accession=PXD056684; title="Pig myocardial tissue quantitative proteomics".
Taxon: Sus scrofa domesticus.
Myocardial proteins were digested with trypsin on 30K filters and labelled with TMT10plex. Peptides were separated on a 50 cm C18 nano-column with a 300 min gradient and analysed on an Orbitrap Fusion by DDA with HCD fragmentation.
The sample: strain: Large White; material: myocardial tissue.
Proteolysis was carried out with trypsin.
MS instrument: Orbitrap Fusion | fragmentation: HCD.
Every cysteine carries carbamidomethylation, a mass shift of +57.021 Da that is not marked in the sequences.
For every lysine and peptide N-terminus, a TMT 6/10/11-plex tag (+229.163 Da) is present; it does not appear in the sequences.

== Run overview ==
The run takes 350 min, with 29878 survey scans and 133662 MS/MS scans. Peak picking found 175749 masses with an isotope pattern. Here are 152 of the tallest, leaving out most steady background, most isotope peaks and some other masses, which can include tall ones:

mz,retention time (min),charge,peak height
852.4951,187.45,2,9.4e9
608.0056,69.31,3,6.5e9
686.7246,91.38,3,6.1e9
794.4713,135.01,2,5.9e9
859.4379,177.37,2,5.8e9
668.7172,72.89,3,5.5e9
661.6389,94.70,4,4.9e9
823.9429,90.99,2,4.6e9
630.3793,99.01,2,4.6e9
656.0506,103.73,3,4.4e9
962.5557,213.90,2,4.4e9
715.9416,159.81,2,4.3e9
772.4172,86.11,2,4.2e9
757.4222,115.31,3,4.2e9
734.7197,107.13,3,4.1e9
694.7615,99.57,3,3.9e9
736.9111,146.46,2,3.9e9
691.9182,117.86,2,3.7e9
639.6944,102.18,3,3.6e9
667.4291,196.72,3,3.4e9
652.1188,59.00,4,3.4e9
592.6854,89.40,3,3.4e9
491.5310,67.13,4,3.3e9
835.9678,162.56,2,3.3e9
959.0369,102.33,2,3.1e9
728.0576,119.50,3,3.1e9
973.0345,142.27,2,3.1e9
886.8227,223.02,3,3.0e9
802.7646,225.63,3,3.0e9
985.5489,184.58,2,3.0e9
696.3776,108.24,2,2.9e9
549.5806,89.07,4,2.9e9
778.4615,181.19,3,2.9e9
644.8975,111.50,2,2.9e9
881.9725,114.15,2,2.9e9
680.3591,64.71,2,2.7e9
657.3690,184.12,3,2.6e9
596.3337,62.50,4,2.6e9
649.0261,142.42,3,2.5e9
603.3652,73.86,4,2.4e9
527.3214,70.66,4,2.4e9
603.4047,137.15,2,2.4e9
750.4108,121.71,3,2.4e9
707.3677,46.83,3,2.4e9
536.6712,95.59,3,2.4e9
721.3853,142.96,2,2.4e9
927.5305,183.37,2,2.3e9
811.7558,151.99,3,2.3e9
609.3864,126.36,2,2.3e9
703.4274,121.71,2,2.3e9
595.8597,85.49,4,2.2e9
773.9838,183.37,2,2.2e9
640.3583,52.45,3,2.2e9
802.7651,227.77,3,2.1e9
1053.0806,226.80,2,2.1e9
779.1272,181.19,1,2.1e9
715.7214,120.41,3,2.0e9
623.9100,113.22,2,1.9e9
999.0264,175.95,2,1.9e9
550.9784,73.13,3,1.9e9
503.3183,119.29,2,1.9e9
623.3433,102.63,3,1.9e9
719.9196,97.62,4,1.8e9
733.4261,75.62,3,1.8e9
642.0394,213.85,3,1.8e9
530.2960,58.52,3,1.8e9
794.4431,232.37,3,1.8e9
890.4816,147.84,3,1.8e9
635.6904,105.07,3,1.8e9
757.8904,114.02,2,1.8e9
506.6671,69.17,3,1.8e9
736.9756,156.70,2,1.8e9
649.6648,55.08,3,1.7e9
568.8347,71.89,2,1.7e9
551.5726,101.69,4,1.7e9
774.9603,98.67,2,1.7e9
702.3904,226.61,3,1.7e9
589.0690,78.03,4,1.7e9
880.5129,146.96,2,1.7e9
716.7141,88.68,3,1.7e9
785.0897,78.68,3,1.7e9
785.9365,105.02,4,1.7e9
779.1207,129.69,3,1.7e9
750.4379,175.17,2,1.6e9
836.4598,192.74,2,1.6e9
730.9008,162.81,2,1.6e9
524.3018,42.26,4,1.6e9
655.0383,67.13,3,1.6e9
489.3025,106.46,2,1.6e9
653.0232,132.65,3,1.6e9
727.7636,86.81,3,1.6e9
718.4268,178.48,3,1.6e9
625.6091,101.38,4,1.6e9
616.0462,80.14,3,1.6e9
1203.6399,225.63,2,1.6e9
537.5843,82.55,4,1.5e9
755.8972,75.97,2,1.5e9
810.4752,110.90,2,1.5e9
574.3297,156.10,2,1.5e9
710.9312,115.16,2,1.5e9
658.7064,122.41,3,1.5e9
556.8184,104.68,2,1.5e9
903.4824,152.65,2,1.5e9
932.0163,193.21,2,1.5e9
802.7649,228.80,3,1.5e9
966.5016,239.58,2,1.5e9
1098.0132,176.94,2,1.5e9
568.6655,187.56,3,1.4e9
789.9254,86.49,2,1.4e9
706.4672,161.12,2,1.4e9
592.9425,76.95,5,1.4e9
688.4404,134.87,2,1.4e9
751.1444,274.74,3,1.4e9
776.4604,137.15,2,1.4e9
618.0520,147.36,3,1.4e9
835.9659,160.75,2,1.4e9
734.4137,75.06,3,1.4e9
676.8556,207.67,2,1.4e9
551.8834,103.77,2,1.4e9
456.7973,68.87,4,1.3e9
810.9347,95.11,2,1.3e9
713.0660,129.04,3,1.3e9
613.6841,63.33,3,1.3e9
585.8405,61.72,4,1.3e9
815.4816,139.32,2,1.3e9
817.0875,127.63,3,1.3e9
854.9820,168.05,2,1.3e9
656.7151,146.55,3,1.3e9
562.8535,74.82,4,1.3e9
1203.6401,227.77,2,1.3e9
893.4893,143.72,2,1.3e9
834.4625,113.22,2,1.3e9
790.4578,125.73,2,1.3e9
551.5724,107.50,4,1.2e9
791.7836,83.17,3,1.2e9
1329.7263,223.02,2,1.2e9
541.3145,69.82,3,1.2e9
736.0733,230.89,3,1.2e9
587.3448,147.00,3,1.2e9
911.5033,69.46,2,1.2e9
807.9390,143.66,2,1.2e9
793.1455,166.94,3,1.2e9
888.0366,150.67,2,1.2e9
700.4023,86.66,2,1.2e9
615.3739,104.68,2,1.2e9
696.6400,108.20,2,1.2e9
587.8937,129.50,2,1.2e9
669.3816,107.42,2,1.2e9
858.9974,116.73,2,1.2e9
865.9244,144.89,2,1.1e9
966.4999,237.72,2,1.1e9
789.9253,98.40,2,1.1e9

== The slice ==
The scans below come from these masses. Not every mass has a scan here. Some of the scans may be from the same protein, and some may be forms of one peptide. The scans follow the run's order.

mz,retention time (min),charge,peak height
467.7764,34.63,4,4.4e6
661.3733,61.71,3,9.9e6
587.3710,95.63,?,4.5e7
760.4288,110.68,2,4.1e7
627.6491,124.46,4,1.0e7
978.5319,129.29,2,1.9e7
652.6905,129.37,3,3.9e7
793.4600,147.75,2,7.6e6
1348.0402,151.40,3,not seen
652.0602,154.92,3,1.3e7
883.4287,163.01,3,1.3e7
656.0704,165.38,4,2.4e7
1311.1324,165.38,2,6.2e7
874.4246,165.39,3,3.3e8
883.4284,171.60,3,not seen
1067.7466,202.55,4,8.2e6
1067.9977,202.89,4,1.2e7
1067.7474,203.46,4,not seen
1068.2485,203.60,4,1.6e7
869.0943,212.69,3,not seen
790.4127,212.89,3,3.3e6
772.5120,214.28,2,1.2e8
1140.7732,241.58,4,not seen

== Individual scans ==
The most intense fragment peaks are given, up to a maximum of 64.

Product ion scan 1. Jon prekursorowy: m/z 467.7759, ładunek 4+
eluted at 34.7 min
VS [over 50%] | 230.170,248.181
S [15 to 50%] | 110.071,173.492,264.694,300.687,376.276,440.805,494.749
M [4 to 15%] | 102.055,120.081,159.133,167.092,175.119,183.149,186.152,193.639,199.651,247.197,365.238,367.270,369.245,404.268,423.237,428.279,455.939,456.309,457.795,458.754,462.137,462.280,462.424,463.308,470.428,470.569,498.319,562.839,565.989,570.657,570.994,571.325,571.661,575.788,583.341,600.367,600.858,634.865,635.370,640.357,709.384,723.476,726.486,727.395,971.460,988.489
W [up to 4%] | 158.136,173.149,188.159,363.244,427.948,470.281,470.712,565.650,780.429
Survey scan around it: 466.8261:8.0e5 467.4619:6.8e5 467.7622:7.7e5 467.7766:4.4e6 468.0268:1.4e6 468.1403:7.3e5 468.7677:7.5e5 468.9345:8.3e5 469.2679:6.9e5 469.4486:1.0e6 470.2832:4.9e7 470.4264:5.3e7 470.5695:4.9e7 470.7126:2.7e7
Interpretation: RVDGSEDFKK [99%]
Protein: Fibrinogen gamma chain (FGG, A0A8D1JIK3)
Identified fragments:
376.276: y1
367.270: y2²⁺
440.805: y3²⁺
498.319: y4²⁺
562.839: y5²⁺
634.865: y7²⁺
193.639: b1²⁺
600.367: b3
300.687: b3²⁺
988.489: b7
494.749: b7²⁺
583.341: b3-NH3
640.357: b4-NH3
727.395: b5-NH3
971.460: b7-NH3
102.055: imm. E
120.081: imm. F
230.170: tag ion
635.370: y7²⁺ 13C

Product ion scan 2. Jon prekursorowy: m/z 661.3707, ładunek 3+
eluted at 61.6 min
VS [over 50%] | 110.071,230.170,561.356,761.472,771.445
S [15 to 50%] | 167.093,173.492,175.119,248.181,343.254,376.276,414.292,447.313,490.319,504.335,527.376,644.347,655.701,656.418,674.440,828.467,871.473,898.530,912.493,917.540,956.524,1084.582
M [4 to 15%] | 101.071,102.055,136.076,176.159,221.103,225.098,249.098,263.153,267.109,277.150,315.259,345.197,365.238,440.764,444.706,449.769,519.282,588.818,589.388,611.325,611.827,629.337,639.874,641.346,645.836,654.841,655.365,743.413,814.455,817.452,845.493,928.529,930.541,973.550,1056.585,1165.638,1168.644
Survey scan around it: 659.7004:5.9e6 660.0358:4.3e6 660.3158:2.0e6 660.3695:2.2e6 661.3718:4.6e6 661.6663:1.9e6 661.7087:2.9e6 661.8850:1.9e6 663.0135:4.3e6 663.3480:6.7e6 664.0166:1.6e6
Interpretation: IAIEDGQQHSLGGAK [99%]
Protein: Fibrinogen gamma chain (FGG, A0A8D1JIK3)
Identified fragments:
376.276: y1
447.313: y2
504.335: y3
561.356: y4
674.440: y5
761.472: y6
898.530: y7
449.769: y7²⁺
343.254: b1
414.292: b2
527.376: b3
656.418: b4
771.445: b5
828.467: b6
956.524: b7
1084.582: b8
611.325: b9²⁺
654.841: b10²⁺
440.764: y7-H2O²⁺
645.836: b10-H2O²⁺
315.259: a1
928.529: a7
1056.585: a8
655.365: precursor-H2O³⁺
655.701: precursor-NH3³⁺
225.098: internal-HS
101.071: imm. Q
102.055: imm. E
110.071: imm. H
230.170: tag ion
611.827: b9²⁺ 13C

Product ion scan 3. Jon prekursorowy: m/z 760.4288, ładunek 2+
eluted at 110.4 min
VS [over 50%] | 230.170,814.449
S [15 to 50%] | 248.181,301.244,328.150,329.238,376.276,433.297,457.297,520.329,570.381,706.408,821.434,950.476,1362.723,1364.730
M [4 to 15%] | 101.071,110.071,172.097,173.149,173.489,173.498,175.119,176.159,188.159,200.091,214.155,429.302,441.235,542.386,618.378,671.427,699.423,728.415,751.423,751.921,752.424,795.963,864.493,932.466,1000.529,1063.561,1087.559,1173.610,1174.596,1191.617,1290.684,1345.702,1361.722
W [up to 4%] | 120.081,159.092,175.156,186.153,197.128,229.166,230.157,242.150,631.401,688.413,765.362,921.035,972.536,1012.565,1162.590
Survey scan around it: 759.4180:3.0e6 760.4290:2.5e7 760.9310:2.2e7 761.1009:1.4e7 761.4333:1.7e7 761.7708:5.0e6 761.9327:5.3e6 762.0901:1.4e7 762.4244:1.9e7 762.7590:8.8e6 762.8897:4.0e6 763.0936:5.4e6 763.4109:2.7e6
Interpretation: VQLEDWSGK [99%]
Protein: Fibrinogen gamma chain (FGG, A0A8D1JIK3)
Identified fragments:
376.276: y1
433.297: y2
520.329: y3
706.408: y4
821.434: y5
950.476: y6
1063.561: y7
1191.617: y8
329.238: b1
457.297: b2
570.381: b3
699.423: b4
814.449: b5
1000.529: b6
1087.559: b7
932.466: y6-H2O
1173.610: y8-H2O
1174.596: y8-NH3
301.244: a1
429.302: a2
542.386: a3
671.427: a4
972.536: a6
751.423: precursor-H2O²⁺
751.921: precursor-NH3²⁺
214.155: internal-QL-CO
242.150: internal-QL
101.071: imm. Q
159.092: imm. W
230.170: tag ion
752.424: precursor-NH3²⁺ 13C

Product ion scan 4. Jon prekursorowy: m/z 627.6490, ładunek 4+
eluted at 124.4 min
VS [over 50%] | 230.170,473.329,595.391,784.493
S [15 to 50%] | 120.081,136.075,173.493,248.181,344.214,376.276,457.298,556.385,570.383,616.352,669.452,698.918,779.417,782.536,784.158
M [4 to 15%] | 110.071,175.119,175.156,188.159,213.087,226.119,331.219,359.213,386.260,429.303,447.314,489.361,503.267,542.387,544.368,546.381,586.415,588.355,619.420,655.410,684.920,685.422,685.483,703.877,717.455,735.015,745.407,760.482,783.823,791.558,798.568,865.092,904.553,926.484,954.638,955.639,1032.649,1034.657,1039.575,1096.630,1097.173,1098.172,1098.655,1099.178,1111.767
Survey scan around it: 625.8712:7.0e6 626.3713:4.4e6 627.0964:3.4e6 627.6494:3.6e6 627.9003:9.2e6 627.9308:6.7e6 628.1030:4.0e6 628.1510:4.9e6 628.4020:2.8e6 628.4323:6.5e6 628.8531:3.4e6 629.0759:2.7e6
Interpretation: ESGLYFIKPLKAPK [99%]
Protein: Fibrinogen gamma chain (FGG, A0A8D1JIK3)
Identified fragments:
376.276: y1
473.329: y2
544.368: y3
1111.767: y6
556.385: y6²⁺
735.015: y7²⁺
791.558: y8²⁺
865.092: y9²⁺
359.213: b1
503.267: b3
616.352: b4
779.417: b5
926.484: b6
1039.575: b7
698.918: b8²⁺
655.410: b11³⁺
331.219: a1
588.355: a4
542.387: internal-LKA
120.081: imm. F
136.075: imm. Y
230.170: tag ion

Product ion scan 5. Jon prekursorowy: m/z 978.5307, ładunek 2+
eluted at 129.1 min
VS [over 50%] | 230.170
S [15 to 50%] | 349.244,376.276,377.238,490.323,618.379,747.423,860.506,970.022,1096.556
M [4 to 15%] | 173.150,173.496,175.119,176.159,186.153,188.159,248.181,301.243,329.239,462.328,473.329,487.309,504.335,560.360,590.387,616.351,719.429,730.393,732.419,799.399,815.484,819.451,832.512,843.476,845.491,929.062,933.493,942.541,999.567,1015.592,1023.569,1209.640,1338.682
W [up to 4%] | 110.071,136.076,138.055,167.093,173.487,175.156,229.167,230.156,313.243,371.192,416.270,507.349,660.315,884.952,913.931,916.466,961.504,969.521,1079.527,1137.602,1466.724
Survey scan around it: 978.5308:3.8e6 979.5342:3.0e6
Interpretation: FLQEIYNSNNQK [99%]
Protein: Fibrinogen gamma chain (FGG, A0A8D1JIK3)
Identified fragments:
376.276: y1
504.335: y2
732.419: y4
819.451: y5
933.493: y6
1096.556: y7
1209.640: y8
377.238: b1
490.323: b2
618.379: b3
747.423: b4
860.506: b5
1023.569: b6
1137.602: b7
1338.682: b9
487.309: y2-NH3
916.466: y6-NH3
1079.527: y7-NH3
730.393: b4-NH3
843.476: b5-NH3
349.244: a1
462.328: a2
590.387: a3
719.429: a4
832.512: a5
969.521: precursor-H2O²⁺
970.022: precursor-NH3²⁺
371.192: internal-LQE
136.076: imm. Y
230.170: tag ion

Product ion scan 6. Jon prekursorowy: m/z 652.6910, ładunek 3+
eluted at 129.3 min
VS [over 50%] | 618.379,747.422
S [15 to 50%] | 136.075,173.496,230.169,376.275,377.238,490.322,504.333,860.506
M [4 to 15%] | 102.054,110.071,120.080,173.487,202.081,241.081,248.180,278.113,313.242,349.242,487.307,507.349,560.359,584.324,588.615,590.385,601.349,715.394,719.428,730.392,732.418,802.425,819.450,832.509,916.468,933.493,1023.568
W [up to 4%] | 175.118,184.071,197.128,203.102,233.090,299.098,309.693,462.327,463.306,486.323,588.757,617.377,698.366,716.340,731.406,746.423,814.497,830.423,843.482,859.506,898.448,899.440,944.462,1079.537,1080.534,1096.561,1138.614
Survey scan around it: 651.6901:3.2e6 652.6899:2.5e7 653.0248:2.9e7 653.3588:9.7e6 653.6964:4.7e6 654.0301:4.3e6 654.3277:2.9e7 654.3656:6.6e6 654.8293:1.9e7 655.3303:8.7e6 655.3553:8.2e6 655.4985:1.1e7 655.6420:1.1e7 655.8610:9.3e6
The same neutral mass as scan 5, at another charge and at about the same time. Recurring here: that scan's b5, b6, y1, y2, y4, y5, y6 and y7.
Interpretation: FLQEIYNSNNQK [99%]
Protein: Fibrinogen gamma chain (FGG, A0A8D1JIK3)
Identified fragments:
376.275: y1
504.333: y2
309.693: y3²⁺
732.418: y4
819.450: y5
933.493: y6
1096.561: y7
377.238: b1
490.322: b2
618.379: b3
747.422: b4
860.506: b5
1023.568: b6
486.323: y2-H2O
487.307: y2-NH3
715.394: y4-NH3
802.425: y5-NH3
916.468: y6-NH3
1079.537: y7-NH3
601.349: b3-NH3
730.392: b4-NH3
843.482: b5-NH3
349.242: a1
462.327: a2
590.385: a3
719.428: a4
832.509: a5
184.071: internal-NS-H2O
202.081: internal-NS
278.113: internal-YN
102.054: imm. E
120.080: imm. F
136.075: imm. Y
230.169: tag ion
1080.534: y7-NH3 13C

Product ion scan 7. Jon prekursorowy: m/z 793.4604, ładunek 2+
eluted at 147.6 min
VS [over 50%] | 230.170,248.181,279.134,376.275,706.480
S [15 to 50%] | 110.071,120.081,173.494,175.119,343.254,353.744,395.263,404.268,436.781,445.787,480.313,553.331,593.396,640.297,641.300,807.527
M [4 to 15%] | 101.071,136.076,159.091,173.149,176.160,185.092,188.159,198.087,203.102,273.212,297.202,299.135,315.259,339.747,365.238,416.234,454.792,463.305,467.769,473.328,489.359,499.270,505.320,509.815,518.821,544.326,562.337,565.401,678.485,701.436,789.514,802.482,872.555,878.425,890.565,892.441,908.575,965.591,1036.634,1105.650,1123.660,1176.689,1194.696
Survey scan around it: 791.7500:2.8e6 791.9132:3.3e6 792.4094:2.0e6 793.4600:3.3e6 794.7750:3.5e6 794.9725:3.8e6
Interpretation: IHLITTQSAIPY [99%]
Protein: Fibrinogen gamma chain (FGG, A0A8D1JIK3)
Identified fragments:
279.134: y2
343.254: b1
480.313: b2
593.396: b3
706.480: b4
807.527: b5
908.575: b6
454.792: b6²⁺
1036.634: b7
518.821: b7²⁺
1123.660: b8
562.337: b8²⁺
1194.696: b9
789.514: b5-H2O
890.565: b6-H2O
445.787: b6-H2O²⁺
509.815: b7-H2O²⁺
1105.650: b8-H2O
553.331: b8-H2O²⁺
1176.689: b9-H2O
315.259: a1
565.401: a3
678.485: a4
185.092: internal-TT-H2O
203.102: internal-TT
101.071: imm. Q
110.071: imm. H
136.076: imm. Y
230.170: tag ion

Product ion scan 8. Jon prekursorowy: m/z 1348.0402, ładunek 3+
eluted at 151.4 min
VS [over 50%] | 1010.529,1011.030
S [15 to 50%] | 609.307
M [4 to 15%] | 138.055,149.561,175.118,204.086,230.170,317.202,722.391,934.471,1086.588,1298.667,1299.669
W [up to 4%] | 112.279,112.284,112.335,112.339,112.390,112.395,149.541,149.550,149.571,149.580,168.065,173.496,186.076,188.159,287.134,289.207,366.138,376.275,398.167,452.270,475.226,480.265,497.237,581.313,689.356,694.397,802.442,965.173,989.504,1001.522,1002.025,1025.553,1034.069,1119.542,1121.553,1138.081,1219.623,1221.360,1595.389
Interpretation: no reliable match

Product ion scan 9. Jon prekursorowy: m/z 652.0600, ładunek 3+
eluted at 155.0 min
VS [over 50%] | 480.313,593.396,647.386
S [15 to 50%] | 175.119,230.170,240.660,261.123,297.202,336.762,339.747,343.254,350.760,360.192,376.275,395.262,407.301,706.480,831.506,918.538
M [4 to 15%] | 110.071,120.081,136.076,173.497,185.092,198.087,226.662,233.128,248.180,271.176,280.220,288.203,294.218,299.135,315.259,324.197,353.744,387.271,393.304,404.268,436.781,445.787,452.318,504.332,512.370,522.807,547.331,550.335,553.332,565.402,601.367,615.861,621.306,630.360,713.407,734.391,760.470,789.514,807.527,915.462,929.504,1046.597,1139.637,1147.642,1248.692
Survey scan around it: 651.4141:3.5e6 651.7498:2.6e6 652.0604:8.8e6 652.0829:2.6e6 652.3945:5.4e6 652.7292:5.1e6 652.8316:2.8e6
Relative to scan 7, the neutral mass is about 368.25 Da heavier. Recurring here: scan 7's b1, b2, b3, b4 and b5. Shifted by that mass: that scan's y2 to 647.386 (y5 here).
Interpretation: IHLITTQSAIPYVLR [99%]
Protein: Fibrinogen gamma chain (FGG, A0A8D1JIK3)
Identified fragments:
175.119: y1
288.203: y2
387.271: y3
550.335: y4
647.386: y5
324.197: y5²⁺
760.470: y6
831.506: y7
918.538: y8
1046.597: y9
1147.642: y10
1248.692: y11
343.254: b1
480.313: b2
240.660: b2²⁺
593.396: b3
297.202: b3²⁺
706.480: b4
353.744: b4²⁺
807.527: b5
404.268: b5²⁺
271.176: y2-NH3
630.360: y5-NH3
789.514: b5-H2O
395.262: b5-H2O²⁺
445.787: b6-H2O²⁺
553.332: b8-H2O²⁺
315.259: a1
452.318: a2
565.402: a3
233.128: internal-PY-CO
261.123: internal-PY
360.192: internal-PYV
110.071: imm. H
136.076: imm. Y
230.170: tag ion

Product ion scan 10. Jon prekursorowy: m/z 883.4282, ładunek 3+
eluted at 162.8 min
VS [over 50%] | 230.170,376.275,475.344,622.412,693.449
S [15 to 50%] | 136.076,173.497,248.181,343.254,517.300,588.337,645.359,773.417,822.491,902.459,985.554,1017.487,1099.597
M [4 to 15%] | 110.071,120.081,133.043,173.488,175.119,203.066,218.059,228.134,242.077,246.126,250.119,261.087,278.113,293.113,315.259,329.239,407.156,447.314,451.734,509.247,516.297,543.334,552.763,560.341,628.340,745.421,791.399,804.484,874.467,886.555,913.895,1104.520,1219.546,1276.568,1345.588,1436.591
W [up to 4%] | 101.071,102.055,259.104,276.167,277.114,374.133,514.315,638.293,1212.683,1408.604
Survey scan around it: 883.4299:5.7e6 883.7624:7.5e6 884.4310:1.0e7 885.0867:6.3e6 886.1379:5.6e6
Interpretation: LMAGQE(+43.99)DSNGCINYEAFVK [75%]
Protein: Myosin light chain 3 (MYL3, A0A8D1E7N7), if the peptide is right
Identified fragments:
376.275: y1
475.344: y2
622.412: y3
693.449: y4
822.491: y5
985.554: y6
1099.597: y7
1212.683: y8
343.254: b1
1219.546: b9
1276.568: b10
1436.591: b11
804.484: y5-H2O
315.259: a1
1408.604: a11
203.066: internal-DS
218.059: internal-GC
228.134: internal-IN
250.119: internal-NY-CO
259.104: internal-SNG
278.113: internal-NY
293.113: internal-YE
374.133: internal-DSNG
407.156: internal-NYE
101.071: imm. Q
102.055: imm. E
120.081: imm. F
133.043: imm. C(cam)
136.076: imm. Y
230.170: tag ion

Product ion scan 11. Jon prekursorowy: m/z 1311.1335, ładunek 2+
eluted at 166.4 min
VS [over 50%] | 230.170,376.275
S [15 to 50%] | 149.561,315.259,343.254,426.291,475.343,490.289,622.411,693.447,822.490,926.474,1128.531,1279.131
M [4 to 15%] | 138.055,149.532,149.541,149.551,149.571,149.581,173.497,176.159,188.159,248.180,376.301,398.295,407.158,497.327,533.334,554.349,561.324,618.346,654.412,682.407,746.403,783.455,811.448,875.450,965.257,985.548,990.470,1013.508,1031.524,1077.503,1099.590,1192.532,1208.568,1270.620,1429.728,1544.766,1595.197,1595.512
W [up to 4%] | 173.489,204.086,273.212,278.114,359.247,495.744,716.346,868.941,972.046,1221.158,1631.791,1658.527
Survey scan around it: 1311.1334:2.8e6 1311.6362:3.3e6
Interpretation: LM(+15.99)AGQEDSN(+0.98)GCINYEAFVK [99%]
Protein: Myosin light chain 3 (MYL3, A0A8D1E7N7)
Identified fragments:
376.275: y1
475.343: y2
622.411: y3
693.447: y4
822.490: y5
985.548: y6
1099.590: y7
1429.728: y10
1544.766: y11
1631.791: y12
343.254: b1
490.289: b2
561.324: b3
618.346: b4
746.403: b5
875.450: b6
990.470: b7
1077.503: b8
1192.532: b9
359.247: y1-NH3
426.291: b2-CH4SO
497.327: b3-CH4SO
554.349: b4-CH4SO
682.407: b5-CH4SO
811.448: b6-CH4SO
926.474: b7-CH4SO
1013.508: b8-CH4SO
1128.531: b9-CH4SO
315.259: a1
533.334: a3
1279.131: precursor-CH4SO²⁺
278.114: internal-NY
407.158: internal-NYE
230.170: tag ion

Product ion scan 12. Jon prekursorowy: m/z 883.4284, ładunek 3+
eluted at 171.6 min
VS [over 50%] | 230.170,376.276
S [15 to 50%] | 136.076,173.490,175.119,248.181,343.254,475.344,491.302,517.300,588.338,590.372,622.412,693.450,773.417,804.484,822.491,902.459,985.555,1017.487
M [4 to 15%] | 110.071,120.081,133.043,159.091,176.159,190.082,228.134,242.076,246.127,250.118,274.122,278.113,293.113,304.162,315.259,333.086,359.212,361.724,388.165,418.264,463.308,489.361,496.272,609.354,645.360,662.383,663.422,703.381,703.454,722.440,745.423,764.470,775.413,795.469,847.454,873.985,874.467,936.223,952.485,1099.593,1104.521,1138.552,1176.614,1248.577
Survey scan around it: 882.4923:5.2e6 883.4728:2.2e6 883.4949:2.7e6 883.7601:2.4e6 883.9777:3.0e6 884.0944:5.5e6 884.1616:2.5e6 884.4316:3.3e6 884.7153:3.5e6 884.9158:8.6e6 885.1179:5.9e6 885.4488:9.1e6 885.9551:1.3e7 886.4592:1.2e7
Interpretation: LM(+15.99)AGQEDS(+27.99)NGCINYEAFVK [30%]
Protein: Myosin light chain 3 (MYL3, A0A8D1E7N7), if the peptide is right
Identified fragments:
376.276: y1
475.344: y2
622.412: y3
693.450: y4
822.491: y5
985.555: y6
1099.593: y7
343.254: b1
804.484: y5-H2O
315.259: a1
388.165: internal-CIN
120.081: imm. F
133.043: imm. C(cam)
136.076: imm. Y
230.170: tag ion

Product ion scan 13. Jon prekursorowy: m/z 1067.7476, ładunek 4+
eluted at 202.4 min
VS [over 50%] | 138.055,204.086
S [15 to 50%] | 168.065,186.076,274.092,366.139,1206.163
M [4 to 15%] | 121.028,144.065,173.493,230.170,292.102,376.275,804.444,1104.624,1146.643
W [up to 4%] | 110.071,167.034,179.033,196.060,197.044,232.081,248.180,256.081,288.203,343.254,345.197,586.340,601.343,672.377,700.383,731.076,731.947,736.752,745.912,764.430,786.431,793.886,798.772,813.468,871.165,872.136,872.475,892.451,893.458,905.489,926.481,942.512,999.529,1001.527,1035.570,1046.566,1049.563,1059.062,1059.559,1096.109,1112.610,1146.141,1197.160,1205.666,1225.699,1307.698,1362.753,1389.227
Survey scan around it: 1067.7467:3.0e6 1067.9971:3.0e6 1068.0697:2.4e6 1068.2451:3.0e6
Interpretation: DLQNLEGILHQVENK plus an N-glycan near 2060 Da; its composition is open [90%]
Protein: Fibrinogen gamma chain (FGG, A0A8D1JIK3)
Identified fragments:
376.275: y1
345.197: b1
586.340: b3
700.383: b4
813.468: b5
942.512: b6
999.529: b7
1112.610: b8
1225.699: b9
1362.753: b10
745.912: b11²⁺
138.055: HexNAc fragment
144.065: HexNAc fragment
168.065: HexNAc-2H2O
186.076: HexNAc-H2O
204.086: HexNAc
274.092: NeuAc-H2O
292.102: NeuAc
366.139: HexHexNAc
736.752: Y0³⁺
804.444: Y1³⁺
872.136: Y2³⁺
1104.624: Y0²⁺
1206.163: Y1²⁺
1307.698: Y2²⁺
110.071: imm. H
230.170: tag ion
872.475: Y2³⁺ 13C

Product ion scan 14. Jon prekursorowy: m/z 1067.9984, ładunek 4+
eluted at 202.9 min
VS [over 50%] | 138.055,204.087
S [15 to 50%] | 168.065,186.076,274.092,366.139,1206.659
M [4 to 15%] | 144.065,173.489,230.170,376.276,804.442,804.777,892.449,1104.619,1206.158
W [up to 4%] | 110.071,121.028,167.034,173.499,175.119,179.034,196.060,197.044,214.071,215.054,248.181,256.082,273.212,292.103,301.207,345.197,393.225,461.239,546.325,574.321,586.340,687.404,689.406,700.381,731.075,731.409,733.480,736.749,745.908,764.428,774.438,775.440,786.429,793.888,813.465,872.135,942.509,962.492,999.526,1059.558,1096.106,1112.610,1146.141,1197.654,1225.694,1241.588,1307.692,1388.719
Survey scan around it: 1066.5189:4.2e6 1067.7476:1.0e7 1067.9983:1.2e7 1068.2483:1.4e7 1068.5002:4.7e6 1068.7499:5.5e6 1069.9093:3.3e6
Interpretation: DLQNLEGILHQVENK, glycosylated (about 2061 Da of glycan, composition uncertain) [90%]
Protein: Fibrinogen gamma chain (FGG, A0A8D1JIK3)
Identified fragments:
376.276: y1
345.197: b1
586.340: b3
700.381: b4
813.465: b5
942.509: b6
999.526: b7
1112.610: b8
1225.694: b9
745.908: b11²⁺
786.429: b12-H2O²⁺
138.055: HexNAc fragment
144.065: HexNAc fragment
168.065: HexNAc-2H2O
186.076: HexNAc-H2O
204.087: HexNAc
366.139: HexHexNAc
736.749: Y0³⁺
804.442: Y1³⁺
872.135: Y2³⁺
1104.619: Y0²⁺
1206.158: Y1²⁺
1307.692: Y2²⁺
1388.719: Y3²⁺
110.071: imm. H
230.170: tag ion
804.777: Y1³⁺ 13C
1206.659: Y1²⁺ 13C

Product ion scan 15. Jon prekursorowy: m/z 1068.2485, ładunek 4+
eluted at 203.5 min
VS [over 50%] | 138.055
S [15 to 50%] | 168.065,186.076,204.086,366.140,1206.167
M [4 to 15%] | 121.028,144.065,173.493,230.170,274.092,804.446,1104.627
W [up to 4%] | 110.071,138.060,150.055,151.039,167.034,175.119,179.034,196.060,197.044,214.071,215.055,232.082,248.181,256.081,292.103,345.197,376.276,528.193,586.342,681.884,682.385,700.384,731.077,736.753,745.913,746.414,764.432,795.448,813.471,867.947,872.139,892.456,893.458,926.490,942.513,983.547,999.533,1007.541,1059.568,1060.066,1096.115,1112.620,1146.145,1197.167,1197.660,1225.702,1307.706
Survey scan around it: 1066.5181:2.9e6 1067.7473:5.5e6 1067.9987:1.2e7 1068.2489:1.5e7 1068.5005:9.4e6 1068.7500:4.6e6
Interpretation: DLQNLEGILHQVENK, glycosylated (about 2061 Da of glycan, composition uncertain), taking the precursor as the M+1 isotope peak [90%]
Protein: Fibrinogen gamma chain (FGG, A0A8D1JIK3)
Identified fragments:
376.276: y1
983.547: y6
345.197: b1
586.342: b3
700.384: b4
813.471: b5
942.513: b6
999.533: b7
1112.620: b8
1225.702: b9
681.884: b10²⁺
745.913: b11²⁺
795.448: b12²⁺
138.055: HexNAc fragment
144.065: HexNAc fragment
168.065: HexNAc-2H2O
186.076: HexNAc-H2O
204.086: HexNAc
366.140: HexHexNAc
528.193: Hex2HexNAc
736.753: Y0³⁺
804.446: Y1³⁺
872.139: Y2³⁺
1104.627: Y0²⁺
1206.167: Y1²⁺
1307.706: Y2²⁺
110.071: imm. H
230.170: tag ion
682.385: b10²⁺ 13C
746.414: b11²⁺ 13C

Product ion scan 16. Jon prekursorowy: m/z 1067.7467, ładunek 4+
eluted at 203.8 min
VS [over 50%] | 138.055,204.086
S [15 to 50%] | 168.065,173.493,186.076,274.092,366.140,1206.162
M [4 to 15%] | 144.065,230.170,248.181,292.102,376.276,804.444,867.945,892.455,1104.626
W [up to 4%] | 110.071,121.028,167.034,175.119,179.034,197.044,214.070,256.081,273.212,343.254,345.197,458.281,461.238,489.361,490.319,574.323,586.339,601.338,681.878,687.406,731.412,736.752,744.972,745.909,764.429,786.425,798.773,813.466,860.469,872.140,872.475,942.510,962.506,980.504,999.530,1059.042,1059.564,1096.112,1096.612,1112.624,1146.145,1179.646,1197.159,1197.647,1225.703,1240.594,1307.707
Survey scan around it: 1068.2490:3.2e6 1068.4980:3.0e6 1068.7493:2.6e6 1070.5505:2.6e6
Interpretation: DLQNLEGILHQVENK plus an N-glycan near 2060 Da; its composition is open [90%]
Protein: Fibrinogen gamma chain (FGG, A0A8D1JIK3)
Identified fragments:
376.276: y1
490.319: y2
345.197: b1
458.281: b2
586.339: b3
813.466: b5
942.510: b6
999.530: b7
1112.624: b8
1225.703: b9
681.878: b10²⁺
745.909: b11²⁺
138.055: HexNAc fragment
144.065: HexNAc fragment
168.065: HexNAc-2H2O
186.076: HexNAc-H2O
204.086: HexNAc
274.092: NeuAc-H2O
292.102: NeuAc
366.140: HexHexNAc
736.752: Y0³⁺
804.444: Y1³⁺
872.140: Y2³⁺
1104.626: Y0²⁺
1206.162: Y1²⁺
1307.707: Y2²⁺
110.071: imm. H
230.170: tag ion
872.475: Y2³⁺ 13C

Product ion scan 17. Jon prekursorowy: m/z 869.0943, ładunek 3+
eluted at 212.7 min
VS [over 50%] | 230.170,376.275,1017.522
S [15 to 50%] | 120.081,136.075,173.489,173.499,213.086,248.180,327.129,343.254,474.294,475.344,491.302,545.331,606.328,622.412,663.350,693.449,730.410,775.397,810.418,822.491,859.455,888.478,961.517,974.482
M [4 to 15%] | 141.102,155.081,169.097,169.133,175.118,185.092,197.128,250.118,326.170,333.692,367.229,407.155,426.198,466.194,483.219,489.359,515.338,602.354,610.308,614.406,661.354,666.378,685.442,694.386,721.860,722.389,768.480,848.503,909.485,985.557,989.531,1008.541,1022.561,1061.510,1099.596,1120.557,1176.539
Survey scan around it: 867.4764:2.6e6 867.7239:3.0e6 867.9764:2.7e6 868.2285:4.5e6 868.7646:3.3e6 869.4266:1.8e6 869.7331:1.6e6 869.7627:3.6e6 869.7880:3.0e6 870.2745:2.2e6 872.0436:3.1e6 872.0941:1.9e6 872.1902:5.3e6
Against scan 11, the neutral mass is about 15.99 Da lighter. Shared peaks include scan 11's b1, y1, y2, y3, y4, y5, y6 and y7. Shifted by that mass: that scan's b2 to 474.294, b3 to 545.331, b4 to 602.354, b5 to 730.410, b6 to 859.455.
Interpretation: LMAGQEDSN(+0.98)GCINYEAFVK [98%]
Protein: Myosin light chain 3 (MYL3, A0A8D1E7N7)
Identified fragments:
376.275: y1
475.344: y2
622.412: y3
693.449: y4
822.491: y5
985.557: y6
1099.596: y7
343.254: b1
474.294: b2
545.331: b3
602.354: b4
730.410: b5
859.455: b6
974.482: b7
1061.510: b8
1176.539: b9
407.155: internal-NYE
120.081: imm. F
136.075: imm. Y
230.170: tag ion

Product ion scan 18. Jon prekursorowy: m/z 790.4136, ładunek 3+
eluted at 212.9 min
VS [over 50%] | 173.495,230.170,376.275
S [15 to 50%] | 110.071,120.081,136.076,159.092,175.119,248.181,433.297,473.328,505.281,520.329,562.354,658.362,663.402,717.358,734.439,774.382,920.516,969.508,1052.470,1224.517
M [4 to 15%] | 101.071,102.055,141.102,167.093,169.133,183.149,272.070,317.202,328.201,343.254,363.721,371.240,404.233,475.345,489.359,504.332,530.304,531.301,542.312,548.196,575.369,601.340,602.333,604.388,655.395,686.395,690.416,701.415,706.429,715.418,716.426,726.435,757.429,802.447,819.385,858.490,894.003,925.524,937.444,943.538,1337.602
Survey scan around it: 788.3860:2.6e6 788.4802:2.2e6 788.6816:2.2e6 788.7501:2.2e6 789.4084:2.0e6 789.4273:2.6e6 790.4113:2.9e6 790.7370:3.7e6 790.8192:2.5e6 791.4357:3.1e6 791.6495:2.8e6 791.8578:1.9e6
Interpretation: SSTPN(+0.98)GYDNGIIWATWK [90%]
Protein: Fibrinogen gamma chain (FGG, A0A8D1JIK3)
Identified fragments:
376.275: y1
562.354: y2
663.402: y3
734.439: y4
920.516: y5
317.202: b1
404.233: b2
505.281: b3
602.333: b4
717.358: b5
774.382: b6
937.444: b7
1052.470: b8
716.426: y4-H2O
548.196: internal-PN(+0.98)GYD
136.076: imm. Y
159.092: imm. W
230.170: tag ion

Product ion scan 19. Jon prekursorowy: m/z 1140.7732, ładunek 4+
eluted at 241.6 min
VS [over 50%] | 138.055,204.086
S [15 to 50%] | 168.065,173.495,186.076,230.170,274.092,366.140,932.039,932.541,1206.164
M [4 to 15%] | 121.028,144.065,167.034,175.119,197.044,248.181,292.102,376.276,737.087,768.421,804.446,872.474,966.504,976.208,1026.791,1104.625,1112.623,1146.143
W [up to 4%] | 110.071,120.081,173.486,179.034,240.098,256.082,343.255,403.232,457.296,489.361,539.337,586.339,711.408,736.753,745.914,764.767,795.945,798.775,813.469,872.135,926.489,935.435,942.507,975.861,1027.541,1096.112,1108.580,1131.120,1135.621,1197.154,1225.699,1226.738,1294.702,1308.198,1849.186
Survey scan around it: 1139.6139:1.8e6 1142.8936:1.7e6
Interpretation: DLQNLEGILHQVENK carrying about 2352 Da of N-glycan of unsettled composition [90%]
Protein: Fibrinogen gamma chain (FGG, A0A8D1JIK3)
Identified fragments:
376.276: y1
932.541: y14²⁺
586.339: b3
813.469: b5
942.507: b6
1112.623: b8
1225.699: b9
745.914: b11²⁺
138.055: HexNAc fragment
144.065: HexNAc fragment
168.065: HexNAc-2H2O
186.076: HexNAc-H2O
204.086: HexNAc
274.092: NeuAc-H2O
292.102: NeuAc
366.140: HexHexNAc
736.753: Y0³⁺
804.446: Y1³⁺
872.135: Y2³⁺
1104.625: Y0²⁺
1206.164: Y1²⁺
110.071: imm. H
230.170: tag ion
737.087: Y0³⁺ 13C
872.474: Y2³⁺ 13C

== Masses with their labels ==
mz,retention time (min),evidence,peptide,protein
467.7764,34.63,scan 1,RVDGSEDFKK,FGG
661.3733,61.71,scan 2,IAIEDGQQHSLGGAK,FGG
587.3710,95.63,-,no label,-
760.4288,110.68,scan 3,VQLEDWSGK,FGG
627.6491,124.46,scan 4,ESGLYFIKPLKAPK,FGG
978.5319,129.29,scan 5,FLQEIYNSNNQK,FGG
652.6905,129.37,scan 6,FLQEIYNSNNQK,FGG
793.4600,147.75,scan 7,IHLITTQSAIPY,FGG
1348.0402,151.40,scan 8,no label,-
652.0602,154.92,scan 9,IHLITTQSAIPYVLR,FGG
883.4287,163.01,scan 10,LMAGQE(+43.99)DSNGCINYEAFVK (uncertain),"MYL3, if the peptide is right"
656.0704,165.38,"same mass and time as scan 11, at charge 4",LM(+15.99)AGQEDSN(+0.98)GCINYEAFVK,MYL3
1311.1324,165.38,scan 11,LM(+15.99)AGQEDSN(+0.98)GCINYEAFVK,MYL3
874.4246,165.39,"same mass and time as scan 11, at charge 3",LM(+15.99)AGQEDSN(+0.98)GCINYEAFVK,MYL3
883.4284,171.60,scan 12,LM(+15.99)AGQEDS(+27.99)NGCINYEAFVK (only a guess),"MYL3, if the peptide is right"
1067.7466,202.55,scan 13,"DLQNLEGILHQVENK with an N-glycan of about 2060 Da, composition not settled",FGG
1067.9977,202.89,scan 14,"DLQNLEGILHQVENK with an N-glycan of about 2061 Da, composition not settled",FGG
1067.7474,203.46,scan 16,"DLQNLEGILHQVENK, glycosylated (about 2060 Da of glycan, composition uncertain)",FGG
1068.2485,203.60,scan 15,"DLQNLEGILHQVENK, glycosylated (about 2061 Da of glycan, composition uncertain), taking the precursor as the M+1 isotope peak",FGG
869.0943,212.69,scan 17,LMAGQEDSN(+0.98)GCINYEAFVK,MYL3
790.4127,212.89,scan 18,SSTPN(+0.98)GYDNGIIWATWK,FGG
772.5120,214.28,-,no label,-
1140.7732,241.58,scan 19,DLQNLEGILHQVENK plus an N-glycan near 2352 Da; its composition is open,FGG

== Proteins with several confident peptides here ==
- Scans 1, 2, 3, 4, 5, 6, 7, 9, 13, 14, 15, 16, 18 and 19: 9 peptides of Fibrinogen gamma chain (FGG, A0A8D1JIK3). These scans cover residues 66-80, 136-147, 190-203, 224-233, 260-283, 384-400 and 419-433 of its 454 residues.